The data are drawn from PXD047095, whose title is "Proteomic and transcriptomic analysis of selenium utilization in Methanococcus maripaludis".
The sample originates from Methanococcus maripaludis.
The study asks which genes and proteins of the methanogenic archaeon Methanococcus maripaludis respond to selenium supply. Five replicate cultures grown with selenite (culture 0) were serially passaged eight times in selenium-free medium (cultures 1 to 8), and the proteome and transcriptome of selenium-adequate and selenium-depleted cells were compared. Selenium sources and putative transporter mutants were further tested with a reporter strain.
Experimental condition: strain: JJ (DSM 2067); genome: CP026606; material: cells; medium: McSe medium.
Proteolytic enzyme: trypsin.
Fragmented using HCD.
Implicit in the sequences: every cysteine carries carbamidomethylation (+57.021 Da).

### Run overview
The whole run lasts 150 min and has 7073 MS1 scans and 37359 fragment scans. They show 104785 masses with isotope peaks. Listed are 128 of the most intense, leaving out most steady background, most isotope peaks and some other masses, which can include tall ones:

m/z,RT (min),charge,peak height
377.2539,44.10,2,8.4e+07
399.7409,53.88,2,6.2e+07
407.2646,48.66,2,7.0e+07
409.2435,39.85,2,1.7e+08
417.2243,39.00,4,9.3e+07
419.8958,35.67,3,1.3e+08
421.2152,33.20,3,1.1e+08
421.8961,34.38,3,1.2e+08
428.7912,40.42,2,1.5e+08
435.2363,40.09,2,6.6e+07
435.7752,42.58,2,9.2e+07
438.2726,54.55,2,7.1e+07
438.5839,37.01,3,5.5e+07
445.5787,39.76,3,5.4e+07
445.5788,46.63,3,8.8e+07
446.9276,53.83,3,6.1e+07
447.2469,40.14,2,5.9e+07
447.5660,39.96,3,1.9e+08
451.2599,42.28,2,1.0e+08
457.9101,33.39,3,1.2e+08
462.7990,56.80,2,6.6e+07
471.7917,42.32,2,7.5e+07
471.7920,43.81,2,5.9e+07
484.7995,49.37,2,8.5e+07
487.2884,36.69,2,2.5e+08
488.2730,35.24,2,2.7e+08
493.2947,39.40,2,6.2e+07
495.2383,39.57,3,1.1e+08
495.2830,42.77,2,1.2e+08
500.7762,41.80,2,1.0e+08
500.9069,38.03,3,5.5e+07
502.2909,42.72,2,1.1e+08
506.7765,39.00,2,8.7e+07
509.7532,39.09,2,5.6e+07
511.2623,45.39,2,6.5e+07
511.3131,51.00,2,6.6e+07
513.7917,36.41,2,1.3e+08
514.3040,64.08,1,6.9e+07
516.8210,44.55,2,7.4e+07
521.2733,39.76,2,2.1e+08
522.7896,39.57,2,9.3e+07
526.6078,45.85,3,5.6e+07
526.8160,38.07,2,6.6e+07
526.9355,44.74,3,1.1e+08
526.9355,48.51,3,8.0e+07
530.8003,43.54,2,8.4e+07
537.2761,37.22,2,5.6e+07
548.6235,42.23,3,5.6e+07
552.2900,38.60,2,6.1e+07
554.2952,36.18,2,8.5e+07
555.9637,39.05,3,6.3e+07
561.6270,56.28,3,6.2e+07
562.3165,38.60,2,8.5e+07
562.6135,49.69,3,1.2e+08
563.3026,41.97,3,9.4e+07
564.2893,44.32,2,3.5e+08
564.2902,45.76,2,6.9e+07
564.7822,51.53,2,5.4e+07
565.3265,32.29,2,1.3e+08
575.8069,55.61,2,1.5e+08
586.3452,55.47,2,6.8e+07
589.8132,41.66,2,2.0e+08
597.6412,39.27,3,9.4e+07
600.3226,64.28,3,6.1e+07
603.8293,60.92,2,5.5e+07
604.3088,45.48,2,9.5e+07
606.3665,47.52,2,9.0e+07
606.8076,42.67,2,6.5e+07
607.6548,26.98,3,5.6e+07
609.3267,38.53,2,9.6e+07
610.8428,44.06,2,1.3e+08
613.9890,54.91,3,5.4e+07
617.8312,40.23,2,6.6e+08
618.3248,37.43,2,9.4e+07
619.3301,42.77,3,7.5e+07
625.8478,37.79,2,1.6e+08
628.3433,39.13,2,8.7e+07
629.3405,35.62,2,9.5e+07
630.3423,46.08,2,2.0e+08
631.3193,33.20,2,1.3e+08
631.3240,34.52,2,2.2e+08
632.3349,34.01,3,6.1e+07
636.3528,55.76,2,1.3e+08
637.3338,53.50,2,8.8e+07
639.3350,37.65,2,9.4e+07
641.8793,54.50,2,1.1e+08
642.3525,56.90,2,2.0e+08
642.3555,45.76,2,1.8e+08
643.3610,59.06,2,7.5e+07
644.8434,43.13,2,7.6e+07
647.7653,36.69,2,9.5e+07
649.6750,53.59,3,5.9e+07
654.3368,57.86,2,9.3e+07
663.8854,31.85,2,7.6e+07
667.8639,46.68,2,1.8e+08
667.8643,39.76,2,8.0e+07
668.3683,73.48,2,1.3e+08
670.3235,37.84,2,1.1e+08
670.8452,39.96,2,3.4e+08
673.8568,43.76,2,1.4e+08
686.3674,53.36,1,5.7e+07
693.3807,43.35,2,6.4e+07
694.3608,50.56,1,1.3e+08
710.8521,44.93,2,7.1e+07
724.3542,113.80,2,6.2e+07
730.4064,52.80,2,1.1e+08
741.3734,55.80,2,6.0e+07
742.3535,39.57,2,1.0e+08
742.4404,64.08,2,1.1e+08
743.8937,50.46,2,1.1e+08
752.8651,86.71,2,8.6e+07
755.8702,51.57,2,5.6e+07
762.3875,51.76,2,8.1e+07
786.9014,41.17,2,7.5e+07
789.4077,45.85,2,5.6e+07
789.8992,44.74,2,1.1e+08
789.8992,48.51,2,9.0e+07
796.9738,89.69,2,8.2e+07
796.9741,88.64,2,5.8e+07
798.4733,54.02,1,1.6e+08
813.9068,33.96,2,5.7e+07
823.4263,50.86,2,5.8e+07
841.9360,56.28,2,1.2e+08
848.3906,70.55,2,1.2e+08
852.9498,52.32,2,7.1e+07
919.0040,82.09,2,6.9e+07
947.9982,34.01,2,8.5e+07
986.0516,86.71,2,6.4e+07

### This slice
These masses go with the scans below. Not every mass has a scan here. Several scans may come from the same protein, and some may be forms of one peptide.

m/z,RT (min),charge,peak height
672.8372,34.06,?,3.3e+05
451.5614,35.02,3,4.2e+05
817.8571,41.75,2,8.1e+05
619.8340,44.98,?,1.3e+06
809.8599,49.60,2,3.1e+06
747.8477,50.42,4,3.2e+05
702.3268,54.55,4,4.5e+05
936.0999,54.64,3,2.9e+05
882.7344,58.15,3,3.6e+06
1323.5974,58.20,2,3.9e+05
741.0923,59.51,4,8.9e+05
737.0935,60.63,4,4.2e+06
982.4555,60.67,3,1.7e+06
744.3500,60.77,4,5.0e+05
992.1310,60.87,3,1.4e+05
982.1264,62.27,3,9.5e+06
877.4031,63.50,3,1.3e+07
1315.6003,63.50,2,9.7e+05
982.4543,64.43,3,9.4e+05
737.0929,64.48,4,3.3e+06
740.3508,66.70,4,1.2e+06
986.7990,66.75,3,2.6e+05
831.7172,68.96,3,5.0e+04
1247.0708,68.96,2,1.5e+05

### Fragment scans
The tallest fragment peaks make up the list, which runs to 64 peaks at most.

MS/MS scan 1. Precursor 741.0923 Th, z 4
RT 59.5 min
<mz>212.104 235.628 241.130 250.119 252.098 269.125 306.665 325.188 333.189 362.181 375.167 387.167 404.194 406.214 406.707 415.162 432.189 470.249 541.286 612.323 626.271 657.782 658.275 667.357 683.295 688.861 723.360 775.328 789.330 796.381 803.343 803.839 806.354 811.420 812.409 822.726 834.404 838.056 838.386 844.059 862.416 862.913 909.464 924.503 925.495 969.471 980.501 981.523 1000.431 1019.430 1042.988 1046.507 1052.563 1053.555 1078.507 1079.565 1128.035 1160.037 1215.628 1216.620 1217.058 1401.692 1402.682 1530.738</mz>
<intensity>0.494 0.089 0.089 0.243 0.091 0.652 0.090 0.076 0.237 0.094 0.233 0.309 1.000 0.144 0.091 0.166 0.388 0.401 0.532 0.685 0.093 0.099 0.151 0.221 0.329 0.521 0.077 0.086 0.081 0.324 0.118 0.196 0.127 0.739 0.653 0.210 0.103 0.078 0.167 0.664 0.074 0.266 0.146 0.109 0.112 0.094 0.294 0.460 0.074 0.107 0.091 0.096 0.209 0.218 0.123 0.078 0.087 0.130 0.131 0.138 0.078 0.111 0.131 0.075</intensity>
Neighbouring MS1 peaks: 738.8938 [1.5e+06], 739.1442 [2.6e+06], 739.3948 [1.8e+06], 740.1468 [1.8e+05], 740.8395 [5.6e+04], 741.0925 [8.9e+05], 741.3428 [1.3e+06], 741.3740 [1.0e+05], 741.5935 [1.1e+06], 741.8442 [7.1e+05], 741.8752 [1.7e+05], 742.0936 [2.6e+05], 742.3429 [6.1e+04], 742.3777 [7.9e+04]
Best hit: GPNYPNYAM[Oxidation]NVGHQ[Deamidated]GEYAGIAQAAHSAR (confidence 85%); or GPNYPNYAM[Oxidation]N[Deamidated]VGHQGEYAGIAQAAHSAR (confidence 5%)
Protein: Methyl-coenzyme M reductase subunit alpha (mcrA, A0A7J9PKB0)
Matched peaks, taking the likeliest candidate: 404.194: a4 | 811.420: y8 | 612.323: y6 | 844.059: y24 3+ | 269.125: b3 | 541.286: y5 | 212.104: int. PN | 981.523: y10 | 470.249: y4 | 432.189: b4 | 862.913: y17 2+ | 333.189: y3 | 375.167: int. PNY | 1052.563: y11 | 415.162: b4-NH3 | 406.214: y8 2+ | 1215.628: y12 | 1160.037: y22 2+ | 806.354: b7 | 1078.507: y21 2+ | 1401.692: y14 | 924.503: y9 | 1019.430: b19 2+ | 834.404: y16 2+ | 1046.507: y21-CH4SO 2+ | 969.471: y19 2+ | 362.181: y7-NH3 2+ | 1042.988: y20 2+ | 252.098: b3-NH3 | 306.665: y6 2+ | 235.628: y4 2+ | 241.130: a3 | 1128.035: y22-CH4SO 2+ | 789.330: b7-NH3 | 1217.058: y23 2+ | 723.360: y7-NH3 | 1530.738: y15

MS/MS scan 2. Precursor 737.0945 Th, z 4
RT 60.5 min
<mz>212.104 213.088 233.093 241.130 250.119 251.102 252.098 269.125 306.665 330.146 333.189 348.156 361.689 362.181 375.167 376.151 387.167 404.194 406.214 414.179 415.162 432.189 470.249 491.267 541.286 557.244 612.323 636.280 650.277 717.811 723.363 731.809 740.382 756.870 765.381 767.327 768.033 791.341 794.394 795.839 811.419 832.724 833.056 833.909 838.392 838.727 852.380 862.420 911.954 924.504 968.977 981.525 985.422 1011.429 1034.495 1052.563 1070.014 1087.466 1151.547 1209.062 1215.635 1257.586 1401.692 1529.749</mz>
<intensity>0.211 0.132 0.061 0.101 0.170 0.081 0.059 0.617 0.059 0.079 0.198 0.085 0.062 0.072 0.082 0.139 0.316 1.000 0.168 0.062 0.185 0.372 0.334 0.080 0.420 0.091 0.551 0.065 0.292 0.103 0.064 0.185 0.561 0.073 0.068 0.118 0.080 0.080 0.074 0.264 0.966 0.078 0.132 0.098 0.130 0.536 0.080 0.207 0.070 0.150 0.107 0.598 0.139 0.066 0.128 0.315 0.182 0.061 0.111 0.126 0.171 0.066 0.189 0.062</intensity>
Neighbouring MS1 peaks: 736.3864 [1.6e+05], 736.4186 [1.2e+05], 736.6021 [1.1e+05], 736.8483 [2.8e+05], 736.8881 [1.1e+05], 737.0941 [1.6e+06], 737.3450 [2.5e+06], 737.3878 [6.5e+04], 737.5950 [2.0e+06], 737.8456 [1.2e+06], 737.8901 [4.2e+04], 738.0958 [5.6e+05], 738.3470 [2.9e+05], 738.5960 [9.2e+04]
Compared with scan 1, this peptide measures about 15.99 Da lighter. Shared peaks include that scan's y6 2+, y8, y8 2+, y9, y10, y11, y12 and y14. Moved by the same mass, divided by the ion's charge: scan 1's b19 2+ to 1011.429, y23 2+ to 1209.062, y24 3+ to 838.727.
Best hit: GPNYPN[Deamidated]YAMNVGHQGEYAGIAQAAHSAR (confidence 98%)
Protein: Methyl-coenzyme M reductase subunit alpha (mcrA, A0A7J9PKB0)
Matched peaks: 404.194: a4 | 811.419: y8 | 269.125: b3 | 981.525: y10 | 740.382: y7 | 612.323: y6 | 838.727: y24 3+ | 541.286: y5 | 432.189: b4 | 470.249: y4 | 1052.563: y11 | 212.104: int. PN | 862.420: y17 2+ | 333.189: y3 | 1401.692: y14 | 415.162: b4-NH3 | 1070.014: y21 2+ | 1215.635: y12 | 406.214: y8 2+ | 924.504: y9 | 376.151: int. YPN[Deamidated] | 213.088: int. PN[Deamidated] | 1034.495: y20 2+ | 1209.062: y23 2+ | 1151.547: y22 2+ | 968.977: y19 2+ | 241.130: a3 | 833.909: y16 2+ | 375.167: int. PNY | 768.033: y22 3+ | 491.267: y10 2+ | 794.394: y8-NH3 | 756.870: y15-NH3 2+ | 362.181: y7-NH3 2+ | 911.954: y18 2+ | 765.381: y15 2+ | 1011.429: b19 2+ | 1257.586: y24 2+ | 1529.749: y15 | 414.179: b4-H2O | 361.689: y7-H2O 2+ | 252.098: b3-NH3 | 306.665: y6 2+

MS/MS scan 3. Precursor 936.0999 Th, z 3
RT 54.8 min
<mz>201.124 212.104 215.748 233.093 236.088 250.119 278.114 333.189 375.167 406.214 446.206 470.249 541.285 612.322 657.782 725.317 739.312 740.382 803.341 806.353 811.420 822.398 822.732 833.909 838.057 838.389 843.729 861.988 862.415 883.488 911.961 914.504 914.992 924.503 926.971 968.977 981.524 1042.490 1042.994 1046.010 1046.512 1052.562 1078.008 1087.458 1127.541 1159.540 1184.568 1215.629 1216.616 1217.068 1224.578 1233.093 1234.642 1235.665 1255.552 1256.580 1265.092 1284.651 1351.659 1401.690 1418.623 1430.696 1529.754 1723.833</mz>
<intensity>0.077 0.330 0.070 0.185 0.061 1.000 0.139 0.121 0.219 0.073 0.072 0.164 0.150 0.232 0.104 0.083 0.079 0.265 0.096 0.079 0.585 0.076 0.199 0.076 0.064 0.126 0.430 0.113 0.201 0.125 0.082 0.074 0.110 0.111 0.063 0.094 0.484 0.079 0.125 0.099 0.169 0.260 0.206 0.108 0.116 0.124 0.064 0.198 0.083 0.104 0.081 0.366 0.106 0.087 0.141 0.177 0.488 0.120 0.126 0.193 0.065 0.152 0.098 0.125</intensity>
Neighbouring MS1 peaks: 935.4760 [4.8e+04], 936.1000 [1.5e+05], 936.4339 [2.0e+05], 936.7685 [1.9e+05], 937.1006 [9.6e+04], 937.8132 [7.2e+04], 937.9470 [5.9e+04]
Against scan 1, the neutral mass is about 155.06 Da lighter. The peaks in common include that scan's y6, y8, y8 2+, y9, y10, y11, y12 and y14.
Best hit: NYPNYAM[Oxidation]NVGHQGEYAGIAQAAHSAR (confidence 99%)
Protein: Methyl-coenzyme M reductase subunit alpha (mcrA, A0A7J9PKB0)
Matched peaks: 250.119: a2 | 811.420: y8 | 1265.092: y24 2+ | 981.524: y10 | 843.729: y24 3+ | 1233.093: y24-CH4SO 2+ | 212.104: int. PN | 740.382: y7 | 1052.562: y11 | 612.322: y6 | 375.167: b3 | 1078.008: y21 2+ | 862.415: y17 2+ | 1215.629: y12 | 1401.690: y14 | 1256.580: y24-NH3 2+ | 1046.512: y21-CH4SO 2+ isotope | 470.249: y4 | 541.285: y5 | 278.114: b2 | 1723.833: y17 | 1042.994: y20 2+ isotope | 1159.540: y22 2+ | 333.189: y3 | 1127.541: y22-CH4SO 2+ | 924.503: y9 | 1046.010: y21-CH4SO 2+ | 1529.754: y15 | 968.977: y19 2+ | 911.961: y18 2+ | 806.353: b7-CH4SO | 1042.490: y20 2+ | 833.909: y16 2+ | 406.214: y8 2+ | 446.206: int. PNYA

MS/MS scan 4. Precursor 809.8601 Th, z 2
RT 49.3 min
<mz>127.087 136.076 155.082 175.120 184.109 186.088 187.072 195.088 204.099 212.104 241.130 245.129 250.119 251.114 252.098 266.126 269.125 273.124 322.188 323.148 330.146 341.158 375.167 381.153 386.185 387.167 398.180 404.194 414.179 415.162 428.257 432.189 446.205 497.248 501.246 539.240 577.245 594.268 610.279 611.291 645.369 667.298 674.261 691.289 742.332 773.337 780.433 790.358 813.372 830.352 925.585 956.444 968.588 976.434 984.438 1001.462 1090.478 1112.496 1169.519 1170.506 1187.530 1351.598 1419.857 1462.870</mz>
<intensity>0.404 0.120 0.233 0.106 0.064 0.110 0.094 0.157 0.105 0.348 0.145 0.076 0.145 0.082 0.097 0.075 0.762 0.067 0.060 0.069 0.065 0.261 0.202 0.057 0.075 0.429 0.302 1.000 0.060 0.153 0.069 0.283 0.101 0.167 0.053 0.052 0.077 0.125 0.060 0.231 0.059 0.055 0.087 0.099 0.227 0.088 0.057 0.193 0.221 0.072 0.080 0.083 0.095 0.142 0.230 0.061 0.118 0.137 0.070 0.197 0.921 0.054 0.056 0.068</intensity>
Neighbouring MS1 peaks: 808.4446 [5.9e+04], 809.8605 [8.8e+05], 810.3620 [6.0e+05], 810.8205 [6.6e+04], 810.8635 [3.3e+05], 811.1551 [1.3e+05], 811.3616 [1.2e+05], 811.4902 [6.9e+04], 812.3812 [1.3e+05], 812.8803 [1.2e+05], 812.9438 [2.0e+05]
Relative to scan 2, this peptide measures about 1326.64 Da lighter. The peaks in common include that scan's b3 and b4. Moved by the same mass, divided by the ion's charge: that scan's y24 2+ to 594.268 (y11 2+ here).
Best hit: GPNYPNYAMNVGHQG (confidence 99%)
Protein: Methyl-coenzyme M reductase subunit alpha (mcrA, A0A7J9PKB0)
Matched peaks: 404.194: a4 | 1187.530: y11 | 269.125: b3 | 127.087: a2 | 212.104: int. PN | 398.180: y4 | 432.189: b4 | 341.158: y3 | 155.082: b2 | 611.291: y6 | 742.332: y7 | 813.372: y8 | 375.167: int. PNY | 1170.506: y11-NH3 | 497.248: y5 | 195.088: int. GH | 415.162: b4-NH3 | 241.130: a3 | 976.434: y9 | 594.268: y11 2+ | 136.076: Y immonium | 1090.478: y10 | 186.088: y2-H2O | 204.099: y2 | 446.205: int. PNYA | 691.289: int. PNYAMN | 252.098: b3-NH3 | 187.072: y2-NH3 | 251.114: b3-H2O | 577.245: int. PNYAM | 266.126: int. HQ | 323.148: y3-H2O | 184.109: int. PN-CO | 414.179: b4-H2O | 381.153: y4-NH3

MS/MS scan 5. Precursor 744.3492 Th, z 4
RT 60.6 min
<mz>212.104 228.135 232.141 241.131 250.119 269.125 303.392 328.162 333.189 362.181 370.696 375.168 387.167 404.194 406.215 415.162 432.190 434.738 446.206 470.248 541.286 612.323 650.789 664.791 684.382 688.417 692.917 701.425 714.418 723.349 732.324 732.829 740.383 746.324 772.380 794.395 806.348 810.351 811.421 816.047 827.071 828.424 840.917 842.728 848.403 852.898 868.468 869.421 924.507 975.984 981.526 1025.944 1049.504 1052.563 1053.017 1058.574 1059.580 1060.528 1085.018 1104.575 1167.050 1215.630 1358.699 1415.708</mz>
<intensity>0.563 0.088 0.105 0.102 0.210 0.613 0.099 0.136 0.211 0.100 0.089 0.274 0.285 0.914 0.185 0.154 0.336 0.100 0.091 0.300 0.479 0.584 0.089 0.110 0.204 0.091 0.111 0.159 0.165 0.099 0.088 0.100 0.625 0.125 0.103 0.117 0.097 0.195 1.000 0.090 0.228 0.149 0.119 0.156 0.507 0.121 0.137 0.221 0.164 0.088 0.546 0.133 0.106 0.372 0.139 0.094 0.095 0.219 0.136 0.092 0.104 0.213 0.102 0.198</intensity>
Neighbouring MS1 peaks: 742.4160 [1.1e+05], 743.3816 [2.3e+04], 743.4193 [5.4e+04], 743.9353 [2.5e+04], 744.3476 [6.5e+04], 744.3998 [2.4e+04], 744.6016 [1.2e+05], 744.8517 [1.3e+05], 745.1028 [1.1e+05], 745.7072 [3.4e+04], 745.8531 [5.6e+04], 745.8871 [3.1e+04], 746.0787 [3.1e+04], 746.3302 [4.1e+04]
Compared with scan 1, this peptide measures about 13.03 Da heavier. Shared peaks include scan 1's y5, y6, y8, y8 2+, y9, y10, y11 and y12. Moved by the same mass, divided by the ion's charge: scan 1's b19 2+ to 1025.944, y16 2+ to 840.917, y17 2+ to 869.421, y19 2+ to 975.984, y20 2+ to 1049.504.
Best hit: GPNYPNYAM[Oxidation]NVGHQGE[Methyl]YAGIAQAAHSAR (confidence 90%)
Protein: Methyl-coenzyme M reductase subunit alpha (mcrA, A0A7J9PKB0)
Matched peaks: 811.421: y8 | 404.194: a4 | 740.383: y7 | 269.125: b3 | 612.323: y6 | 212.104: int. PN | 981.526: y10 | 848.403: y24 3+ | 541.286: y5 | 1052.563: y11 | 432.190: b4 | 470.248: y4 | 375.168: int. PNY | 869.421: y17 2+ | 1215.630: y12 | 333.189: y3 | 1415.708: y14 | 406.215: y8 2+ | 924.507: y9 | 415.162: b4-NH3 | 1053.017: y21-CH4SO 2+ | 1085.018: y21 2+ | 1025.944: b19 2+ | 840.917: y16 2+ | 794.395: y8-NH3 | 1049.504: y20 2+ | 1358.699: y13 | 241.131: a3 | 362.181: y7-NH3 2+ | 723.349: y7-NH3 | 806.348: b7 | 446.206: int. PNYA | 816.047: y23 3+ | 370.696: y7 2+ | 975.984: y19 2+

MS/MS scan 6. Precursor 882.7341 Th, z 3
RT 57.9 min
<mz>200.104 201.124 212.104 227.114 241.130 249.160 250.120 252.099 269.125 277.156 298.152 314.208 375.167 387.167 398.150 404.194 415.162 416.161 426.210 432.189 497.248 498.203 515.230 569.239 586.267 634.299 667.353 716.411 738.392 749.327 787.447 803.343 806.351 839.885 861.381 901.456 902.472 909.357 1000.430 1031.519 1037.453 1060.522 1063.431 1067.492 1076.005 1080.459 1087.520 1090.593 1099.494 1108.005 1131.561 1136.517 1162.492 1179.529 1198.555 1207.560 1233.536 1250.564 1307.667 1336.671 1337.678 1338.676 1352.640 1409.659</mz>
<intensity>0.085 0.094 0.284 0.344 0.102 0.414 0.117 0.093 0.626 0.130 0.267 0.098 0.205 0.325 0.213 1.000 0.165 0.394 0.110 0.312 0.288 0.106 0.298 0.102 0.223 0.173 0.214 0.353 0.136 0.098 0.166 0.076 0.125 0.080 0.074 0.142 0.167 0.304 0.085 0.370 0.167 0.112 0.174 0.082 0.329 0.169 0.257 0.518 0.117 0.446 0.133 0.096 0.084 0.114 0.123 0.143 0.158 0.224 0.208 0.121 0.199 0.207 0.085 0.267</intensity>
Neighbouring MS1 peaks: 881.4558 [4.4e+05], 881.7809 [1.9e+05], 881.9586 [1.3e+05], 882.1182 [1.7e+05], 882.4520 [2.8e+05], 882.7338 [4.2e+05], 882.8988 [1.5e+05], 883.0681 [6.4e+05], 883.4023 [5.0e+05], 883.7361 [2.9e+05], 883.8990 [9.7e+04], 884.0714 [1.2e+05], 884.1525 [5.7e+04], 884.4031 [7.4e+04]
Relative to scan 1, this peptide measures about 315.16 Da lighter. The peaks in common include scan 1's b3, b4 and b7.
Best hit: GPNYPNYAM[Oxidation]NVGHQGEYAGIAQAAH (confidence 99%)
Protein: Methyl-coenzyme M reductase subunit alpha (mcrA, A0A7J9PKB0)
Matched peaks: 404.194: a4 | 269.125: b3 | 1108.005: y21 2+ | 227.114: y2 | 1076.005: y21-CH4SO 2+ | 432.189: b4 | 497.248: y5 | 298.152: y3 | 1409.659: y14 | 1087.520: y11 | 586.267: int. PNYPN | 667.353: y7 | 375.167: int. PNY | 415.162: b4-NH3 | 901.456: y9 | 738.392: y8 | 806.351: b7 | 1198.555: y12-NH3 | 1099.494: y21-NH3 2+ | 426.210: y4 | 241.130: a3 | 749.327: int. PNYPNY | 252.099: b3-NH3 | 1352.640: y13

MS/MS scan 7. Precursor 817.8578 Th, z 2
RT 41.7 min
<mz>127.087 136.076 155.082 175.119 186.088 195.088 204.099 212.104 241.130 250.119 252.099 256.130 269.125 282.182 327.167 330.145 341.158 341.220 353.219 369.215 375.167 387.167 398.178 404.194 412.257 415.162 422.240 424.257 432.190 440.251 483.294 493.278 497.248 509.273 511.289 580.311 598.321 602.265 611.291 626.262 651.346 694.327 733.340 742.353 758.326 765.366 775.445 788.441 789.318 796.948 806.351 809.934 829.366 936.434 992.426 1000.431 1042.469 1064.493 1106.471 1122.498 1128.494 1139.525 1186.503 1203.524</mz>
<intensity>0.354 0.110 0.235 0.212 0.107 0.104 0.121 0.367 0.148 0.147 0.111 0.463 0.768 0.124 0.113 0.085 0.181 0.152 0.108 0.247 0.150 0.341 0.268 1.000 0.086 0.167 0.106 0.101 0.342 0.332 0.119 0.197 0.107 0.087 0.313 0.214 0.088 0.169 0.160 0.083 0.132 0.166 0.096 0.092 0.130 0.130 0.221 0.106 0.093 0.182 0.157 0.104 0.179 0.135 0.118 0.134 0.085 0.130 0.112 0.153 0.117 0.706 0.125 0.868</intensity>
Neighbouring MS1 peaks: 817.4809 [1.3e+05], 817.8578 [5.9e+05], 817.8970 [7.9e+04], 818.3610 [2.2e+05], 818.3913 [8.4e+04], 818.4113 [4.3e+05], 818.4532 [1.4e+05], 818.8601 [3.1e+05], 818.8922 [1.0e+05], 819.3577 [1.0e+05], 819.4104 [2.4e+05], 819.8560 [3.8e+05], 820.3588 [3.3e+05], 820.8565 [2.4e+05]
Against scan 4, the neutral mass is about 16.00 Da heavier. Shared peaks include that scan's b2, b3, b4, y2, y3, y4, y5 and y6. Shifted by that mass: that scan's y7 to 758.326, y8 to 829.366, y9 to 992.426, y10 to 1106.471, y11 to 1203.524.
Best hit: GPNYPNYAM[Oxidation]NVGHQG (confidence 99%)
Protein: Methyl-coenzyme M reductase subunit alpha (mcrA, A0A7J9PKB0)
Matched peaks: 404.194: a4 | 1203.524: y11 | 269.125: b3 | 1139.525: y11-CH4SO | 127.087: a2 | 432.190: b4 | 398.178: y4 | 155.082: b2 | 341.158: y3 | 829.366: y8 | 602.265: y11 2+ | 415.162: b4-NH3 | 694.327: y7-CH4SO | 611.291: y6 | 806.351: b7 | 375.167: int. PNY | 241.130: a3 | 765.366: y8-CH4SO | 758.326: y7 | 1186.503: y11-NH3 | 204.099: y2 | 992.426: y9 | 1106.471: y10 | 252.099: b3-NH3 | 136.076: Y immonium | 186.088: y2-H2O | 497.248: y5 | 789.318: b7-NH3 | 1042.469: y10-CH4SO | 626.262: b6-NH3

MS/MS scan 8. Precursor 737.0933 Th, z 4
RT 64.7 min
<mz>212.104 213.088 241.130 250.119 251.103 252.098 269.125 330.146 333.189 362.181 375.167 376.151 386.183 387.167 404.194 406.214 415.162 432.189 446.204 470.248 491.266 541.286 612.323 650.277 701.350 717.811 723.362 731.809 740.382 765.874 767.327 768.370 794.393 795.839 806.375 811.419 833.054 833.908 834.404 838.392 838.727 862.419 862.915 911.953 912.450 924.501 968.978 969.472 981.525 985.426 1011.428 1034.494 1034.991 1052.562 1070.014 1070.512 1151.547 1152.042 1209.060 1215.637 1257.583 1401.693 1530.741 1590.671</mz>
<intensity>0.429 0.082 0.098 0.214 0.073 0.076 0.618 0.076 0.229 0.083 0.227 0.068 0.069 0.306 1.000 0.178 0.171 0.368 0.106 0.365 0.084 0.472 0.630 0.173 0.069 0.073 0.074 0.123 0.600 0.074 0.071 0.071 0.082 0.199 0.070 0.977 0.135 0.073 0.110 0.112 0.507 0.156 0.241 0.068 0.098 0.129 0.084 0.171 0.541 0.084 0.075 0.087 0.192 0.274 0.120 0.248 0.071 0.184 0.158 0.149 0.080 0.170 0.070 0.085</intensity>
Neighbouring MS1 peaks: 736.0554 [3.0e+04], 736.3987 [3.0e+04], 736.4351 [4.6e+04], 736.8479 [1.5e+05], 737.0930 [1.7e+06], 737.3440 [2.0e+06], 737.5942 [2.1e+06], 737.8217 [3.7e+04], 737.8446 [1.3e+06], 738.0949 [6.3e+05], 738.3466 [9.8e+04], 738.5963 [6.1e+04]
Best hit: GPNYPNYAMNVGHQ[Deamidated]GEYAGIAQAAHSAR (confidence 45%); or GPNYPNYAMN[Deamidated]VGHQGEYAGIAQAAHSAR (confidence 35%); or GPNYPN[Deamidated]YAMNVGHQGEYAGIAQAAHSAR (confidence 15%)
Protein: Methyl-coenzyme M reductase subunit alpha (mcrA, A0A7J9PKB0)
Matched peaks, taking the likeliest candidate: 404.194: a4 | 811.419: y8 | 612.323: y6 | 269.125: b3 | 740.382: y7 | 981.525: y10 | 838.727: y24 3+ | 541.286: y5 | 212.104: int. PN | 432.189: b4 | 470.248: y4 | 1052.562: y11 | 1070.512: y21 2+ | 862.915: y17 2+ | 333.189: y3 | 375.167: int. PNY | 1034.991: y20 2+ | 1152.042: y22 2+ | 406.214: y8 2+ | 969.472: y19 2+ | 415.162: b4-NH3 | 1401.693: y14 | 1209.060: y23 2+ | 1215.637: y12 | 924.501: y9 | 834.404: y16 2+ | 446.204: int. PNYA | 241.130: a3 | 912.450: y18 2+ | 491.266: y10 2+ | 362.181: y7-NH3 2+ | 794.393: y8-NH3 | 1257.583: y24 2+ | 252.098: b3-NH3 | 1011.428: b19 2+ | 765.874: y15 2+ | 723.362: y7-NH3 | 806.375: y23 3+ | 1530.741: y15 | 701.350: y14 2+

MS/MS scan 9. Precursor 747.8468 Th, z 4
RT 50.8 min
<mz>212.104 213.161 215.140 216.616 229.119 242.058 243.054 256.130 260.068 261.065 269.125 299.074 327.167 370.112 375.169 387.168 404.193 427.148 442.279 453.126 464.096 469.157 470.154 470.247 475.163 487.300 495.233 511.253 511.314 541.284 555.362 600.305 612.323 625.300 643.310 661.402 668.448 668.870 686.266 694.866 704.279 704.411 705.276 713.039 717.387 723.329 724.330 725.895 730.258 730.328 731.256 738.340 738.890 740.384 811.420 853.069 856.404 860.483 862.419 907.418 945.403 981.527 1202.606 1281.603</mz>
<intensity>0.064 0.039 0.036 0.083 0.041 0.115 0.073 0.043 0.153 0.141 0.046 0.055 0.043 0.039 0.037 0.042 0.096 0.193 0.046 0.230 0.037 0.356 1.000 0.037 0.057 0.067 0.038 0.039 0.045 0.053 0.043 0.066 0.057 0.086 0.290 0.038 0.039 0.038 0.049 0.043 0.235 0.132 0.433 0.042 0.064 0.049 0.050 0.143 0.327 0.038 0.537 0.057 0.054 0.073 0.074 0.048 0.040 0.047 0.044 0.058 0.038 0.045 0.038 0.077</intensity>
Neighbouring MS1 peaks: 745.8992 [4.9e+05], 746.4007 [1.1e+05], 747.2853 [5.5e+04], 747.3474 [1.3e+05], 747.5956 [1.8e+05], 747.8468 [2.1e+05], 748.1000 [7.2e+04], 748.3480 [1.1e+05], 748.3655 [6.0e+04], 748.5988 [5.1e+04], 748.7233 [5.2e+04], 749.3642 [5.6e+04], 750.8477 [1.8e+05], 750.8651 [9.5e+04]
Best hit: not identified

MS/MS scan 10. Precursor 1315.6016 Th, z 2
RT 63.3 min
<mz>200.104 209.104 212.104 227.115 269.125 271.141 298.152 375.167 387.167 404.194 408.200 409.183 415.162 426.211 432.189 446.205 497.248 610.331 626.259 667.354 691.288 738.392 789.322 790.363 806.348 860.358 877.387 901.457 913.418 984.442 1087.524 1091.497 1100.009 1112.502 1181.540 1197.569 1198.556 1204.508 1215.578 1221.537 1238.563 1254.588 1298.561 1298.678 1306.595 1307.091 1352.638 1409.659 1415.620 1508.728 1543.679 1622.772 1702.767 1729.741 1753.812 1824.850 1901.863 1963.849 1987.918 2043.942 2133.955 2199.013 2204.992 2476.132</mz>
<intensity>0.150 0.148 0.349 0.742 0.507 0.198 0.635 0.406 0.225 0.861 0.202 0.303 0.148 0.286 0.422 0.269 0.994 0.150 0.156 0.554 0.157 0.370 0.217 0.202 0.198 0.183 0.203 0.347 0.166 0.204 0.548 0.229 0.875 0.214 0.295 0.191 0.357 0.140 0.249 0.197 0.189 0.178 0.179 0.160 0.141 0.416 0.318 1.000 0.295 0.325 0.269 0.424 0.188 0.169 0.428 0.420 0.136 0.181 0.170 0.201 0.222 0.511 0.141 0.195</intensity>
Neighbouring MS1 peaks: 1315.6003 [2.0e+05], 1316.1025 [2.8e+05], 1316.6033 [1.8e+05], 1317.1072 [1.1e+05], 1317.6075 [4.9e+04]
Relative to scan 6, this peptide measures about 15.99 Da lighter. Recurring here: that scan's y4, y5, y7, y8, y9, y11, y13 and y14. Shifted by that mass, divided by the ion's charge: scan 6's y21 2+ to 1100.009.
Best hit: GPNYPNYAMNVGHQGEYAGIAQAAH (confidence 99%)
Protein: Methyl-coenzyme M reductase subunit alpha (mcrA, A0A7J9PKB0)
Matched peaks: 1409.659: y14 | 497.248: y5 | 1100.009: y21 2+ | 404.194: a4 | 227.115: y2 | 298.152: y3 | 667.354: y7 | 1087.524: y11 | 2199.013: y21 | 269.125: b3 | 1753.812: y17 | 1622.772: y16 | 432.189: b4 | 1824.850: y18 | 1307.091: prec-NH3 2+ | 375.167: int. PNY | 738.392: y8 | 1198.556: y12-NH3 | 212.104: int. PN | 901.457: y9 | 1508.728: y15 | 1352.638: y13 | 409.183: y4-NH3 | 1415.620: b13 | 1181.540: y22 2+ | 426.211: y4 | 1543.679: b14 | 446.205: int. PNYA | 1215.578: y12 | 1091.497: y21-NH3 2+ | 2133.955: b20 | 789.322: b7-NH3 | 877.387: b8 | 408.200: y4-H2O | 271.141: int. NVG | 806.348: b7 | 1221.537: b11 | 2476.132: y23 | 1197.569: y12-H2O | 1238.563: y23 2+ | 860.358: b8-NH3 | 1963.849: b18 | 1987.918: y19 | 1729.741: b16 | 691.288: int. PNYAMN | 626.259: b6-NH3 | 200.104: int. AQ | 610.331: y6 | 209.104: y2-H2O | 415.162: b4-NH3 | 2204.992: b21 | 1306.595: prec-H2O 2+ | 1204.508: b11-NH3

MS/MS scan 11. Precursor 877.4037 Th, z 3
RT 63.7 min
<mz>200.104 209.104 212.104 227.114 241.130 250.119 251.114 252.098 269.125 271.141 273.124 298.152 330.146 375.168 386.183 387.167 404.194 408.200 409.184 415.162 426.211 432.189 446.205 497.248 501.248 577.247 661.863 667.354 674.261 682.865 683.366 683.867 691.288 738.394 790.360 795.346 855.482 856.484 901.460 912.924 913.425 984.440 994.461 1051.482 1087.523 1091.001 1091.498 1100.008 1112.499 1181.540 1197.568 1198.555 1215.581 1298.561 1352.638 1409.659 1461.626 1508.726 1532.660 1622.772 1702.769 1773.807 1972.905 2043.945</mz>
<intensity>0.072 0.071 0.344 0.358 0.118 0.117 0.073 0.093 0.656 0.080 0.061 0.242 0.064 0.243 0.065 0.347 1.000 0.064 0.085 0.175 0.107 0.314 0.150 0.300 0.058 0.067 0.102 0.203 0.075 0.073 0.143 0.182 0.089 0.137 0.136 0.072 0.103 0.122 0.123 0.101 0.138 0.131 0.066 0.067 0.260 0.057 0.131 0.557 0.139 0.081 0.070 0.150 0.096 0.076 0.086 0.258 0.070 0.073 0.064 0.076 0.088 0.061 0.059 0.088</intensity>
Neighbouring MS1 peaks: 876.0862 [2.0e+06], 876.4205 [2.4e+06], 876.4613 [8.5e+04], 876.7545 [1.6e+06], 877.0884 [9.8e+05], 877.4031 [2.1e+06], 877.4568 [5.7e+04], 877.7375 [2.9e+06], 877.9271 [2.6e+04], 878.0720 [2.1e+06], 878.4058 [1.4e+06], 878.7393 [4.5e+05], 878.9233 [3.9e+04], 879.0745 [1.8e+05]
Same neutral mass as scan 10, at another charge and at about the same time. The peaks in common include that scan's y11, y12, y13, y14, y15, y16, y21 2+ and y22 2+.
Best hit: GPNYPNYAMNVGHQGEYAGIAQAAH (confidence 99%)
Protein: Methyl-coenzyme M reductase subunit alpha (mcrA, A0A7J9PKB0)
Matched peaks: 404.194: a4 | 269.125: b3 | 1100.008: y21 2+ | 227.114: y2 | 212.104: int. PN | 432.189: b4 | 497.248: y5 | 1087.523: y11 | 1409.659: y14 | 375.168: int. PNY | 298.152: y3 | 667.354: y7 | 415.162: b4-NH3 | 1198.555: y12-NH3 | 446.205: int. PNYA | 913.425: y18 2+ isotope | 738.394: y8 | 1091.498: y21-NH3 2+ | 901.460: y9 | 241.130: a3 | 426.211: y4 | 912.924: y18 2+ | 1215.581: y12 | 252.098: b3-NH3 | 691.288: int. PNYAMN | 1352.638: y13 | 409.184: y4-NH3 | 1181.540: y22 2+ | 271.141: int. NVG | 1622.772: y16 | 251.114: b3-H2O | 1508.726: y15 | 200.104: int. AQ | 209.104: y2-H2O | 1197.568: y12-H2O | 577.247: int. PNYAM | 1051.482: y20 2+ | 994.461: y19 2+ | 408.200: y4-H2O | 1091.001: y21-H2O 2+

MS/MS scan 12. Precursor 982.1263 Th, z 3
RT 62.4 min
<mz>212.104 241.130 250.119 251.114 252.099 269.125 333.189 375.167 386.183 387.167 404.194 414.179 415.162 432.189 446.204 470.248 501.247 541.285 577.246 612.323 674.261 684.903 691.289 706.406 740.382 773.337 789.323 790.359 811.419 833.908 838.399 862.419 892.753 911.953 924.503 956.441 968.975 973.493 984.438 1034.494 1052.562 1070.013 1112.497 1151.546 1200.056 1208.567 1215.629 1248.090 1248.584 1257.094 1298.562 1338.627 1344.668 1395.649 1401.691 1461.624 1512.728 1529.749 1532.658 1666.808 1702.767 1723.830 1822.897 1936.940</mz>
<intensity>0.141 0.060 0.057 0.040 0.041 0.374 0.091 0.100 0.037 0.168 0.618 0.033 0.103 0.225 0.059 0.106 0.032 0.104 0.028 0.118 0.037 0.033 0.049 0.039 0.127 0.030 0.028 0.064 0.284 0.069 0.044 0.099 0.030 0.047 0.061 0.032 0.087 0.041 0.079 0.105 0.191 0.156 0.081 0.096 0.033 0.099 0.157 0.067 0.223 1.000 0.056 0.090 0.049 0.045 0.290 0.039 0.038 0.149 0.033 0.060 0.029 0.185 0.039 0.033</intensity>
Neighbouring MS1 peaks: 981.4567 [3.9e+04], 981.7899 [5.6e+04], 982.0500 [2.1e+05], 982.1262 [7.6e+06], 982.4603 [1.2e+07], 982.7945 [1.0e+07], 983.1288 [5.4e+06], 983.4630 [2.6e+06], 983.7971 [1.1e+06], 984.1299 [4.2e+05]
Compared with scan 2, this peptide measures about 0.99 Da lighter. The peaks in common include scan 2's y15, y16 2+, y17 2+, y18 2+, y19 2+, y20 2+, y21 2+ and y22 2+. Moved by the same mass, divided by the ion's charge: that scan's y23 2+ to 1208.567, y24 2+ to 1257.094.
Best hit: GPNYPNYAMNVGHQGEYAGIAQAAHSAR (confidence 99%)
Protein: Methyl-coenzyme M reductase subunit alpha (mcrA, A0A7J9PKB0)
Matched peaks: 1257.094: y24 2+ | 404.194: a4 | 269.125: b3 | 1401.691: y14 | 811.419: y8 | 432.189: b4 | 1248.584: y24-NH3 2+ | 1052.562: y11 | 1723.830: y17 | 1215.629: y12 | 1070.013: y21 2+ | 1529.749: y15 | 212.104: int. PN | 740.382: y7 | 612.323: y6 | 470.248: y4 | 1034.494: y20 2+ | 541.285: y5 | 415.162: b4-NH3 | 375.167: int. PNY | 1208.567: y23 2+ | 862.419: y17 2+ | 1151.546: y22 2+ | 333.189: y3 | 1338.627: y25 2+ | 968.975: y19 2+ | 833.908: y16 2+ | 1248.090: y24-H2O 2+ | 924.503: y9 | 241.130: a3 | 1666.808: y16 | 446.204: int. PNYA | 1344.668: y13 | 691.289: int. PNYAMN | 911.953: y18 2+ | 1395.649: y26 2+ | 252.099: b3-NH3 | 251.114: b3-H2O | 1822.897: y18 | 1512.728: y15-NH3 | 414.179: b4-H2O | 1936.940: y19 | 1200.056: y23-NH3 2+ | 892.753: y25 3+ | 577.246: int. PNYAM | 789.323: b7-NH3

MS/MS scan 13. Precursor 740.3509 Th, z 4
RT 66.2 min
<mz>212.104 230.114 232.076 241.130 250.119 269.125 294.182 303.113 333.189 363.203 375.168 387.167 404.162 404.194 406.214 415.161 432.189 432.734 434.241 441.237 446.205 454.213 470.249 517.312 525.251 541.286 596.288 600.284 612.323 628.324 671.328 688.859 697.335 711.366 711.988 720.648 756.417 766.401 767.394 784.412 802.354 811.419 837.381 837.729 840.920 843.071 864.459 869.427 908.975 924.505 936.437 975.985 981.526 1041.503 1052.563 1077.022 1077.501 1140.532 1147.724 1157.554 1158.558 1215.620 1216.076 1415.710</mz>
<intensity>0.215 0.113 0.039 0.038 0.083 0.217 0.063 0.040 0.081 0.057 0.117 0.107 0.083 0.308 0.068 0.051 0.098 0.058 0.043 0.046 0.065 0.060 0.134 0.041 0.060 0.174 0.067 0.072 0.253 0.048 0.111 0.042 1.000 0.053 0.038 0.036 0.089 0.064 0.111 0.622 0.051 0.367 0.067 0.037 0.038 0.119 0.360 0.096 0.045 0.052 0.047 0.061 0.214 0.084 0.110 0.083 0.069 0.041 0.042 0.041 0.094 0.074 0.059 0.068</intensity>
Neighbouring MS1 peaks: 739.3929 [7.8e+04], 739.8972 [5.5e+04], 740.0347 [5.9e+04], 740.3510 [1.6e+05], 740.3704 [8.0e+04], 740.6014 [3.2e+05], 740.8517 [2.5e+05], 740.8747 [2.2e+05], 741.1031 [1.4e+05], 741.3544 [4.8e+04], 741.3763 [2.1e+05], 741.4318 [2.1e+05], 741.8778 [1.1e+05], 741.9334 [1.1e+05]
Compared with scan 12, this peptide measures about 14.02 Da heavier. Recurring here: scan 12's y3, y4, y5, y6, y8, y9, y11 and y12. Shifted by that mass, divided by the ion's charge: scan 12's y14 to 1415.710, y16 2+ to 840.920, y17 2+ to 869.427, y19 2+ to 975.985, y20 2+ to 1041.503.
Best hit: GPNYPNYAMNVGHQGE[Methyl]YAGIAQAAHSAR (confidence 85%)
Protein: Methyl-coenzyme M reductase subunit alpha (mcrA, A0A7J9PKB0)
Matched peaks: 811.419: y8 | 404.194: a4 | 612.323: y6 | 269.125: b3 | 981.526: y10 | 541.286: y5 | 470.249: y4 | 843.071: y24 3+ | 375.168: int. PNY | 671.328: y13-NH3 2+ | 1052.563: y11 | 432.189: b4 | 869.427: y17 2+ | 1158.558: y22 2+ | 1041.503: y20 2+ | 1077.022: y21 2+ | 333.189: y3 | 1215.620: y12 | 1415.710: y14 | 406.214: y8 2+ | 446.205: int. PNYA | 975.985: y19 2+ | 924.505: y9 | 415.161: b4-NH3 | 241.130: a3 | 840.920: y16 2+

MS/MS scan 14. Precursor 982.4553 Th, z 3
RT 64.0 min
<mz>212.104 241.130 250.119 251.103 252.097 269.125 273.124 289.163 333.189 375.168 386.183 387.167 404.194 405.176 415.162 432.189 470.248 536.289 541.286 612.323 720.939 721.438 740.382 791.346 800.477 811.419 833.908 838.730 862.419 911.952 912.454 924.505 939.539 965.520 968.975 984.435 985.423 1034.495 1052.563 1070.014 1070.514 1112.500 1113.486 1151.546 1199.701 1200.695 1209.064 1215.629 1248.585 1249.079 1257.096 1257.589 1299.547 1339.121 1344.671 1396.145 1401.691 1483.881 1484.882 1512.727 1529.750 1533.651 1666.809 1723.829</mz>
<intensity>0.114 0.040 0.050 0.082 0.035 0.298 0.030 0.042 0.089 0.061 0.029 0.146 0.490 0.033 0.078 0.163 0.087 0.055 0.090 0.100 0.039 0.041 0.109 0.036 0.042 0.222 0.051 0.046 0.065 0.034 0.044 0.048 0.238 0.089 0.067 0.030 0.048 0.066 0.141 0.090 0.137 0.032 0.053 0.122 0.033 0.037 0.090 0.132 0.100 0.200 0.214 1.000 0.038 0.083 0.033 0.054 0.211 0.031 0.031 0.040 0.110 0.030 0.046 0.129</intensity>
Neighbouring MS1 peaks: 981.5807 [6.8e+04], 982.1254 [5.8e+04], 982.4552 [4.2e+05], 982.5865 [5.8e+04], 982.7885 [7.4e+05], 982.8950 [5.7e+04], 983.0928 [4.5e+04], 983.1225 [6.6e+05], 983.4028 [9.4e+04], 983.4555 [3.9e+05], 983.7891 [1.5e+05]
The same neutral mass as scan 2, at another charge, but 3 min later. Recurring here: that scan's y17 2+, y18 2+, y19 2+, y20 2+, y21 2+, y22 2+, y23 2+ and y24 2+.
Best hit: GPNYPN[Deamidated]YAMNVGHQGEYAGIAQAAHSAR (confidence 99%)
Protein: Methyl-coenzyme M reductase subunit alpha (mcrA, A0A7J9PKB0)
Matched peaks: 1257.589: y24 2+ | 404.194: a4 | 269.125: b3 | 811.419: y8 | 1401.691: y14 | 1249.079: y24-NH3 2+ | 432.189: b4 | 1052.563: y11 | 1070.514: y21 2+ isotope | 1215.629: y12 | 1723.829: y17 | 1151.546: y22 2+ | 212.104: int. PN | 1529.750: y15 | 740.382: y7 | 612.323: y6 | 1248.585: y24-H2O 2+ | 1209.064: y23 2+ | 1070.014: y21 2+ | 541.286: y5 | 333.189: y3 | 470.248: y4 | 1339.121: y25 2+ | 415.162: b4-NH3 | 968.975: y19 2+ | 1034.495: y20 2+ | 862.419: y17 2+ | 375.168: int. PNY | 1396.145: y26 2+ | 833.908: y16 2+ | 924.505: y9 | 1666.809: y16 | 912.454: y18 2+ isotope | 241.130: a3 | 1512.727: y15-NH3 | 252.097: b3-NH3 | 911.952: y18 2+ | 1344.671: y13

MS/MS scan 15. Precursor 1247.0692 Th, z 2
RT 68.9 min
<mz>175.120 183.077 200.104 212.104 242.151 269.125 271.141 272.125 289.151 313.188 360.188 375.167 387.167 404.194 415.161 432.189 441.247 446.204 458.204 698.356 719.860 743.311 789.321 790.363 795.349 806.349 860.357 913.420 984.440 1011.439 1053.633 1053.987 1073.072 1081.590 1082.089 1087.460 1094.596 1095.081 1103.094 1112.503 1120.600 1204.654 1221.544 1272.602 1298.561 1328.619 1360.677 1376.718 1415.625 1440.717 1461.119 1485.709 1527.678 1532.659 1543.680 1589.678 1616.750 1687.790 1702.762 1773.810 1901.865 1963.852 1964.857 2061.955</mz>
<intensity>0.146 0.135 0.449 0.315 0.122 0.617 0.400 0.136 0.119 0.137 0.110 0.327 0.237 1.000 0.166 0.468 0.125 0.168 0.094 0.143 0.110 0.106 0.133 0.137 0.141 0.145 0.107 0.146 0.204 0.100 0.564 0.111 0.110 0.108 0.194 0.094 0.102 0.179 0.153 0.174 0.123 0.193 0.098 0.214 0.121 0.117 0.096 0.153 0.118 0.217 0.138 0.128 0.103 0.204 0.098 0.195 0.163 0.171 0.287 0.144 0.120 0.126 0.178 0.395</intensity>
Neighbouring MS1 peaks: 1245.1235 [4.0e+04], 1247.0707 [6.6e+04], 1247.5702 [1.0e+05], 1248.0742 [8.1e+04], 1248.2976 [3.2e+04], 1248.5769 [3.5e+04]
Relative to scan 10, this peptide measures about 137.06 Da lighter. Recurring here: that scan's b3, b4, b7, b11, b13, b14 and b18. Moved by the same mass: scan 10's y4 to 289.151 (y3 here), y5 to 360.188 (y4 here), y14 to 1272.602 (y13 here), y16 to 1485.709 (y15 here), y17 to 1616.750 (y16 here).
Best hit: GPNYPNYAMNVGHQGEYAGIAQAA (confidence 99%)
Protein: Methyl-coenzyme M reductase subunit alpha (mcrA, A0A7J9PKB0)
Matched peaks: 404.194: a4 | 269.125: b3 | 432.189: b4 | 271.141: y3-H2O | 2061.955: y20 | 375.167: int. PNY | 1272.602: y13 | 1964.857: b18 isotope | 1687.790: y17 | 446.204: int. PNYA | 415.161: b4-NH3 | 1616.750: y16 | 806.349: b7 | 313.188: int. IAQ | 272.125: y3-NH3 | 789.321: b7-NH3 | 1485.709: y15 | 1963.852: b18 | 242.151: int. AGI | 289.151: y3 | 1415.625: b13 | 360.188: y4 | 860.357: b8-NH3 | 1543.680: b14 | 1221.544: b11

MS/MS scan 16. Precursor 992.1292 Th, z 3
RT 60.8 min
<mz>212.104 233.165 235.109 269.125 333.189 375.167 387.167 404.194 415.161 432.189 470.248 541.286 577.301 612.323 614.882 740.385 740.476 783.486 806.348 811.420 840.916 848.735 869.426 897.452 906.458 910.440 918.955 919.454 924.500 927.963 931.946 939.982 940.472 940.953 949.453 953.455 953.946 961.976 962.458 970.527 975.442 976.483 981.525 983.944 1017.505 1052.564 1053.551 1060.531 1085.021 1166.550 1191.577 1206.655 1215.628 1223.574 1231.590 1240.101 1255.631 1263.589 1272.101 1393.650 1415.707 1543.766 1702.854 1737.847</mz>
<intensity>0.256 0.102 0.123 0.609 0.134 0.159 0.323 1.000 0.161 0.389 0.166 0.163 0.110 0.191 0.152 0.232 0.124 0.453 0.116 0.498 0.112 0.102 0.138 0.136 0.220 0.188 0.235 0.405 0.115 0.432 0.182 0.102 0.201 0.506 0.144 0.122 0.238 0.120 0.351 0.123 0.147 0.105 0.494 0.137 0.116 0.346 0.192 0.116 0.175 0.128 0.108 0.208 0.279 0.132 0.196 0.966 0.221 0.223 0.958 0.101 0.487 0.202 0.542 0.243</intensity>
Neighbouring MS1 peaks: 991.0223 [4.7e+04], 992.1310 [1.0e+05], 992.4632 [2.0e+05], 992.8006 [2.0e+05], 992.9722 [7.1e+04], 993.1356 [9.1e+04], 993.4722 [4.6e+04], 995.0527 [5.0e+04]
The same neutral mass as scan 5, in a different charge state and at about the same time. Recurring here: scan 5's y9, y10, y11, y12, y14, y16 2+, y17 2+ and y21 2+.
Best hit: GPNYPNYAM[Oxidation]NVGHQGE[Methyl]YAGIAQAAHSAR (confidence 90%)
Protein: Methyl-coenzyme M reductase subunit alpha (mcrA, A0A7J9PKB0)
Matched peaks: 404.194: a4 | 1240.101: y24-CH4SO 2+ | 1272.101: y24 2+ | 269.125: b3 | 811.420: y8 | 981.525: y10 | 1415.707: y14 | 919.454: y18 2+ isotope | 432.189: b4 | 1052.564: y11 | 1215.628: y12 | 212.104: int. PN | 1737.847: y17 | 918.955: y18 2+ | 740.385: y7 | 1263.589: y24-NH3 2+ | 1543.766: y15 | 612.323: y6 | 910.440: y18-NH3 2+ | 1085.021: y21 2+ | 470.248: y4 | 541.286: y5 | 415.161: b4-NH3 | 375.167: int. PNY | 869.426: y17 2+ | 333.189: y3 | 1223.574: y23 2+ | 1166.550: y22 2+ | 235.109: int. YA | 806.348: b7 | 924.500: y9 | 840.916: y16 2+ | 1191.577: y23-CH4SO 2+

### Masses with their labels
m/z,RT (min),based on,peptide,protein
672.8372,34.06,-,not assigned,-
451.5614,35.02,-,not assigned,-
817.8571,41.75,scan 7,GPNYPNYAM[Oxidation]NVGHQG,mcrA
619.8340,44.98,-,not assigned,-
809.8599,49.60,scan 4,GPNYPNYAMNVGHQG,mcrA
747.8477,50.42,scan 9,not assigned,-
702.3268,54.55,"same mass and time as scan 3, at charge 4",NYPNYAM[Oxidation]NVGHQGEYAGIAQAAHSAR,mcrA
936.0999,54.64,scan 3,NYPNYAM[Oxidation]NVGHQGEYAGIAQAAHSAR,mcrA
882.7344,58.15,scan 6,GPNYPNYAM[Oxidation]NVGHQGEYAGIAQAAH,mcrA
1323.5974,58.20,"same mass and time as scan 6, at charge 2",GPNYPNYAM[Oxidation]NVGHQGEYAGIAQAAH,mcrA
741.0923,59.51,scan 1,GPNYPNYAM[Oxidation]NVGHQ[Deamidated]GEYAGIAQAAHSAR (site uncertain),mcrA
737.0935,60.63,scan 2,GPNYPN[Deamidated]YAMNVGHQGEYAGIAQAAHSAR,mcrA
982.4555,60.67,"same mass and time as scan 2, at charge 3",GPNYPN[Deamidated]YAMNVGHQGEYAGIAQAAHSAR,mcrA
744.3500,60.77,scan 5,GPNYPNYAM[Oxidation]NVGHQGE[Methyl]YAGIAQAAHSAR,mcrA
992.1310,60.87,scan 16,GPNYPNYAM[Oxidation]NVGHQGE[Methyl]YAGIAQAAHSAR,mcrA
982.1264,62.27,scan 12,GPNYPNYAMNVGHQGEYAGIAQAAHSAR,mcrA
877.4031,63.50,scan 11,GPNYPNYAMNVGHQGEYAGIAQAAH,mcrA
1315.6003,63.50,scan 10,GPNYPNYAMNVGHQGEYAGIAQAAH,mcrA
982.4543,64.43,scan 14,GPNYPN[Deamidated]YAMNVGHQGEYAGIAQAAHSAR,mcrA
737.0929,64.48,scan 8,GPNYPNYAMNVGHQ[Deamidated]GEYAGIAQAAHSAR (site uncertain),mcrA
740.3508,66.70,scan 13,GPNYPNYAMNVGHQGE[Methyl]YAGIAQAAHSAR,mcrA
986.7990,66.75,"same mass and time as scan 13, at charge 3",GPNYPNYAMNVGHQGE[Methyl]YAGIAQAAHSAR,mcrA
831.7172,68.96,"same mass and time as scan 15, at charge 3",GPNYPNYAMNVGHQGEYAGIAQAA,mcrA
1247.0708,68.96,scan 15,GPNYPNYAMNVGHQGEYAGIAQAA,mcrA

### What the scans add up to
- Scans 1, 2, 3, 4, 5, 6, 7, 8, 10, 11, 12, 13, 14, 15 and 16: 5 peptides of Methyl-coenzyme M reductase subunit alpha (mcrA, A0A7J9PKB0). These scans cover residues 475-502 of its 553 residues.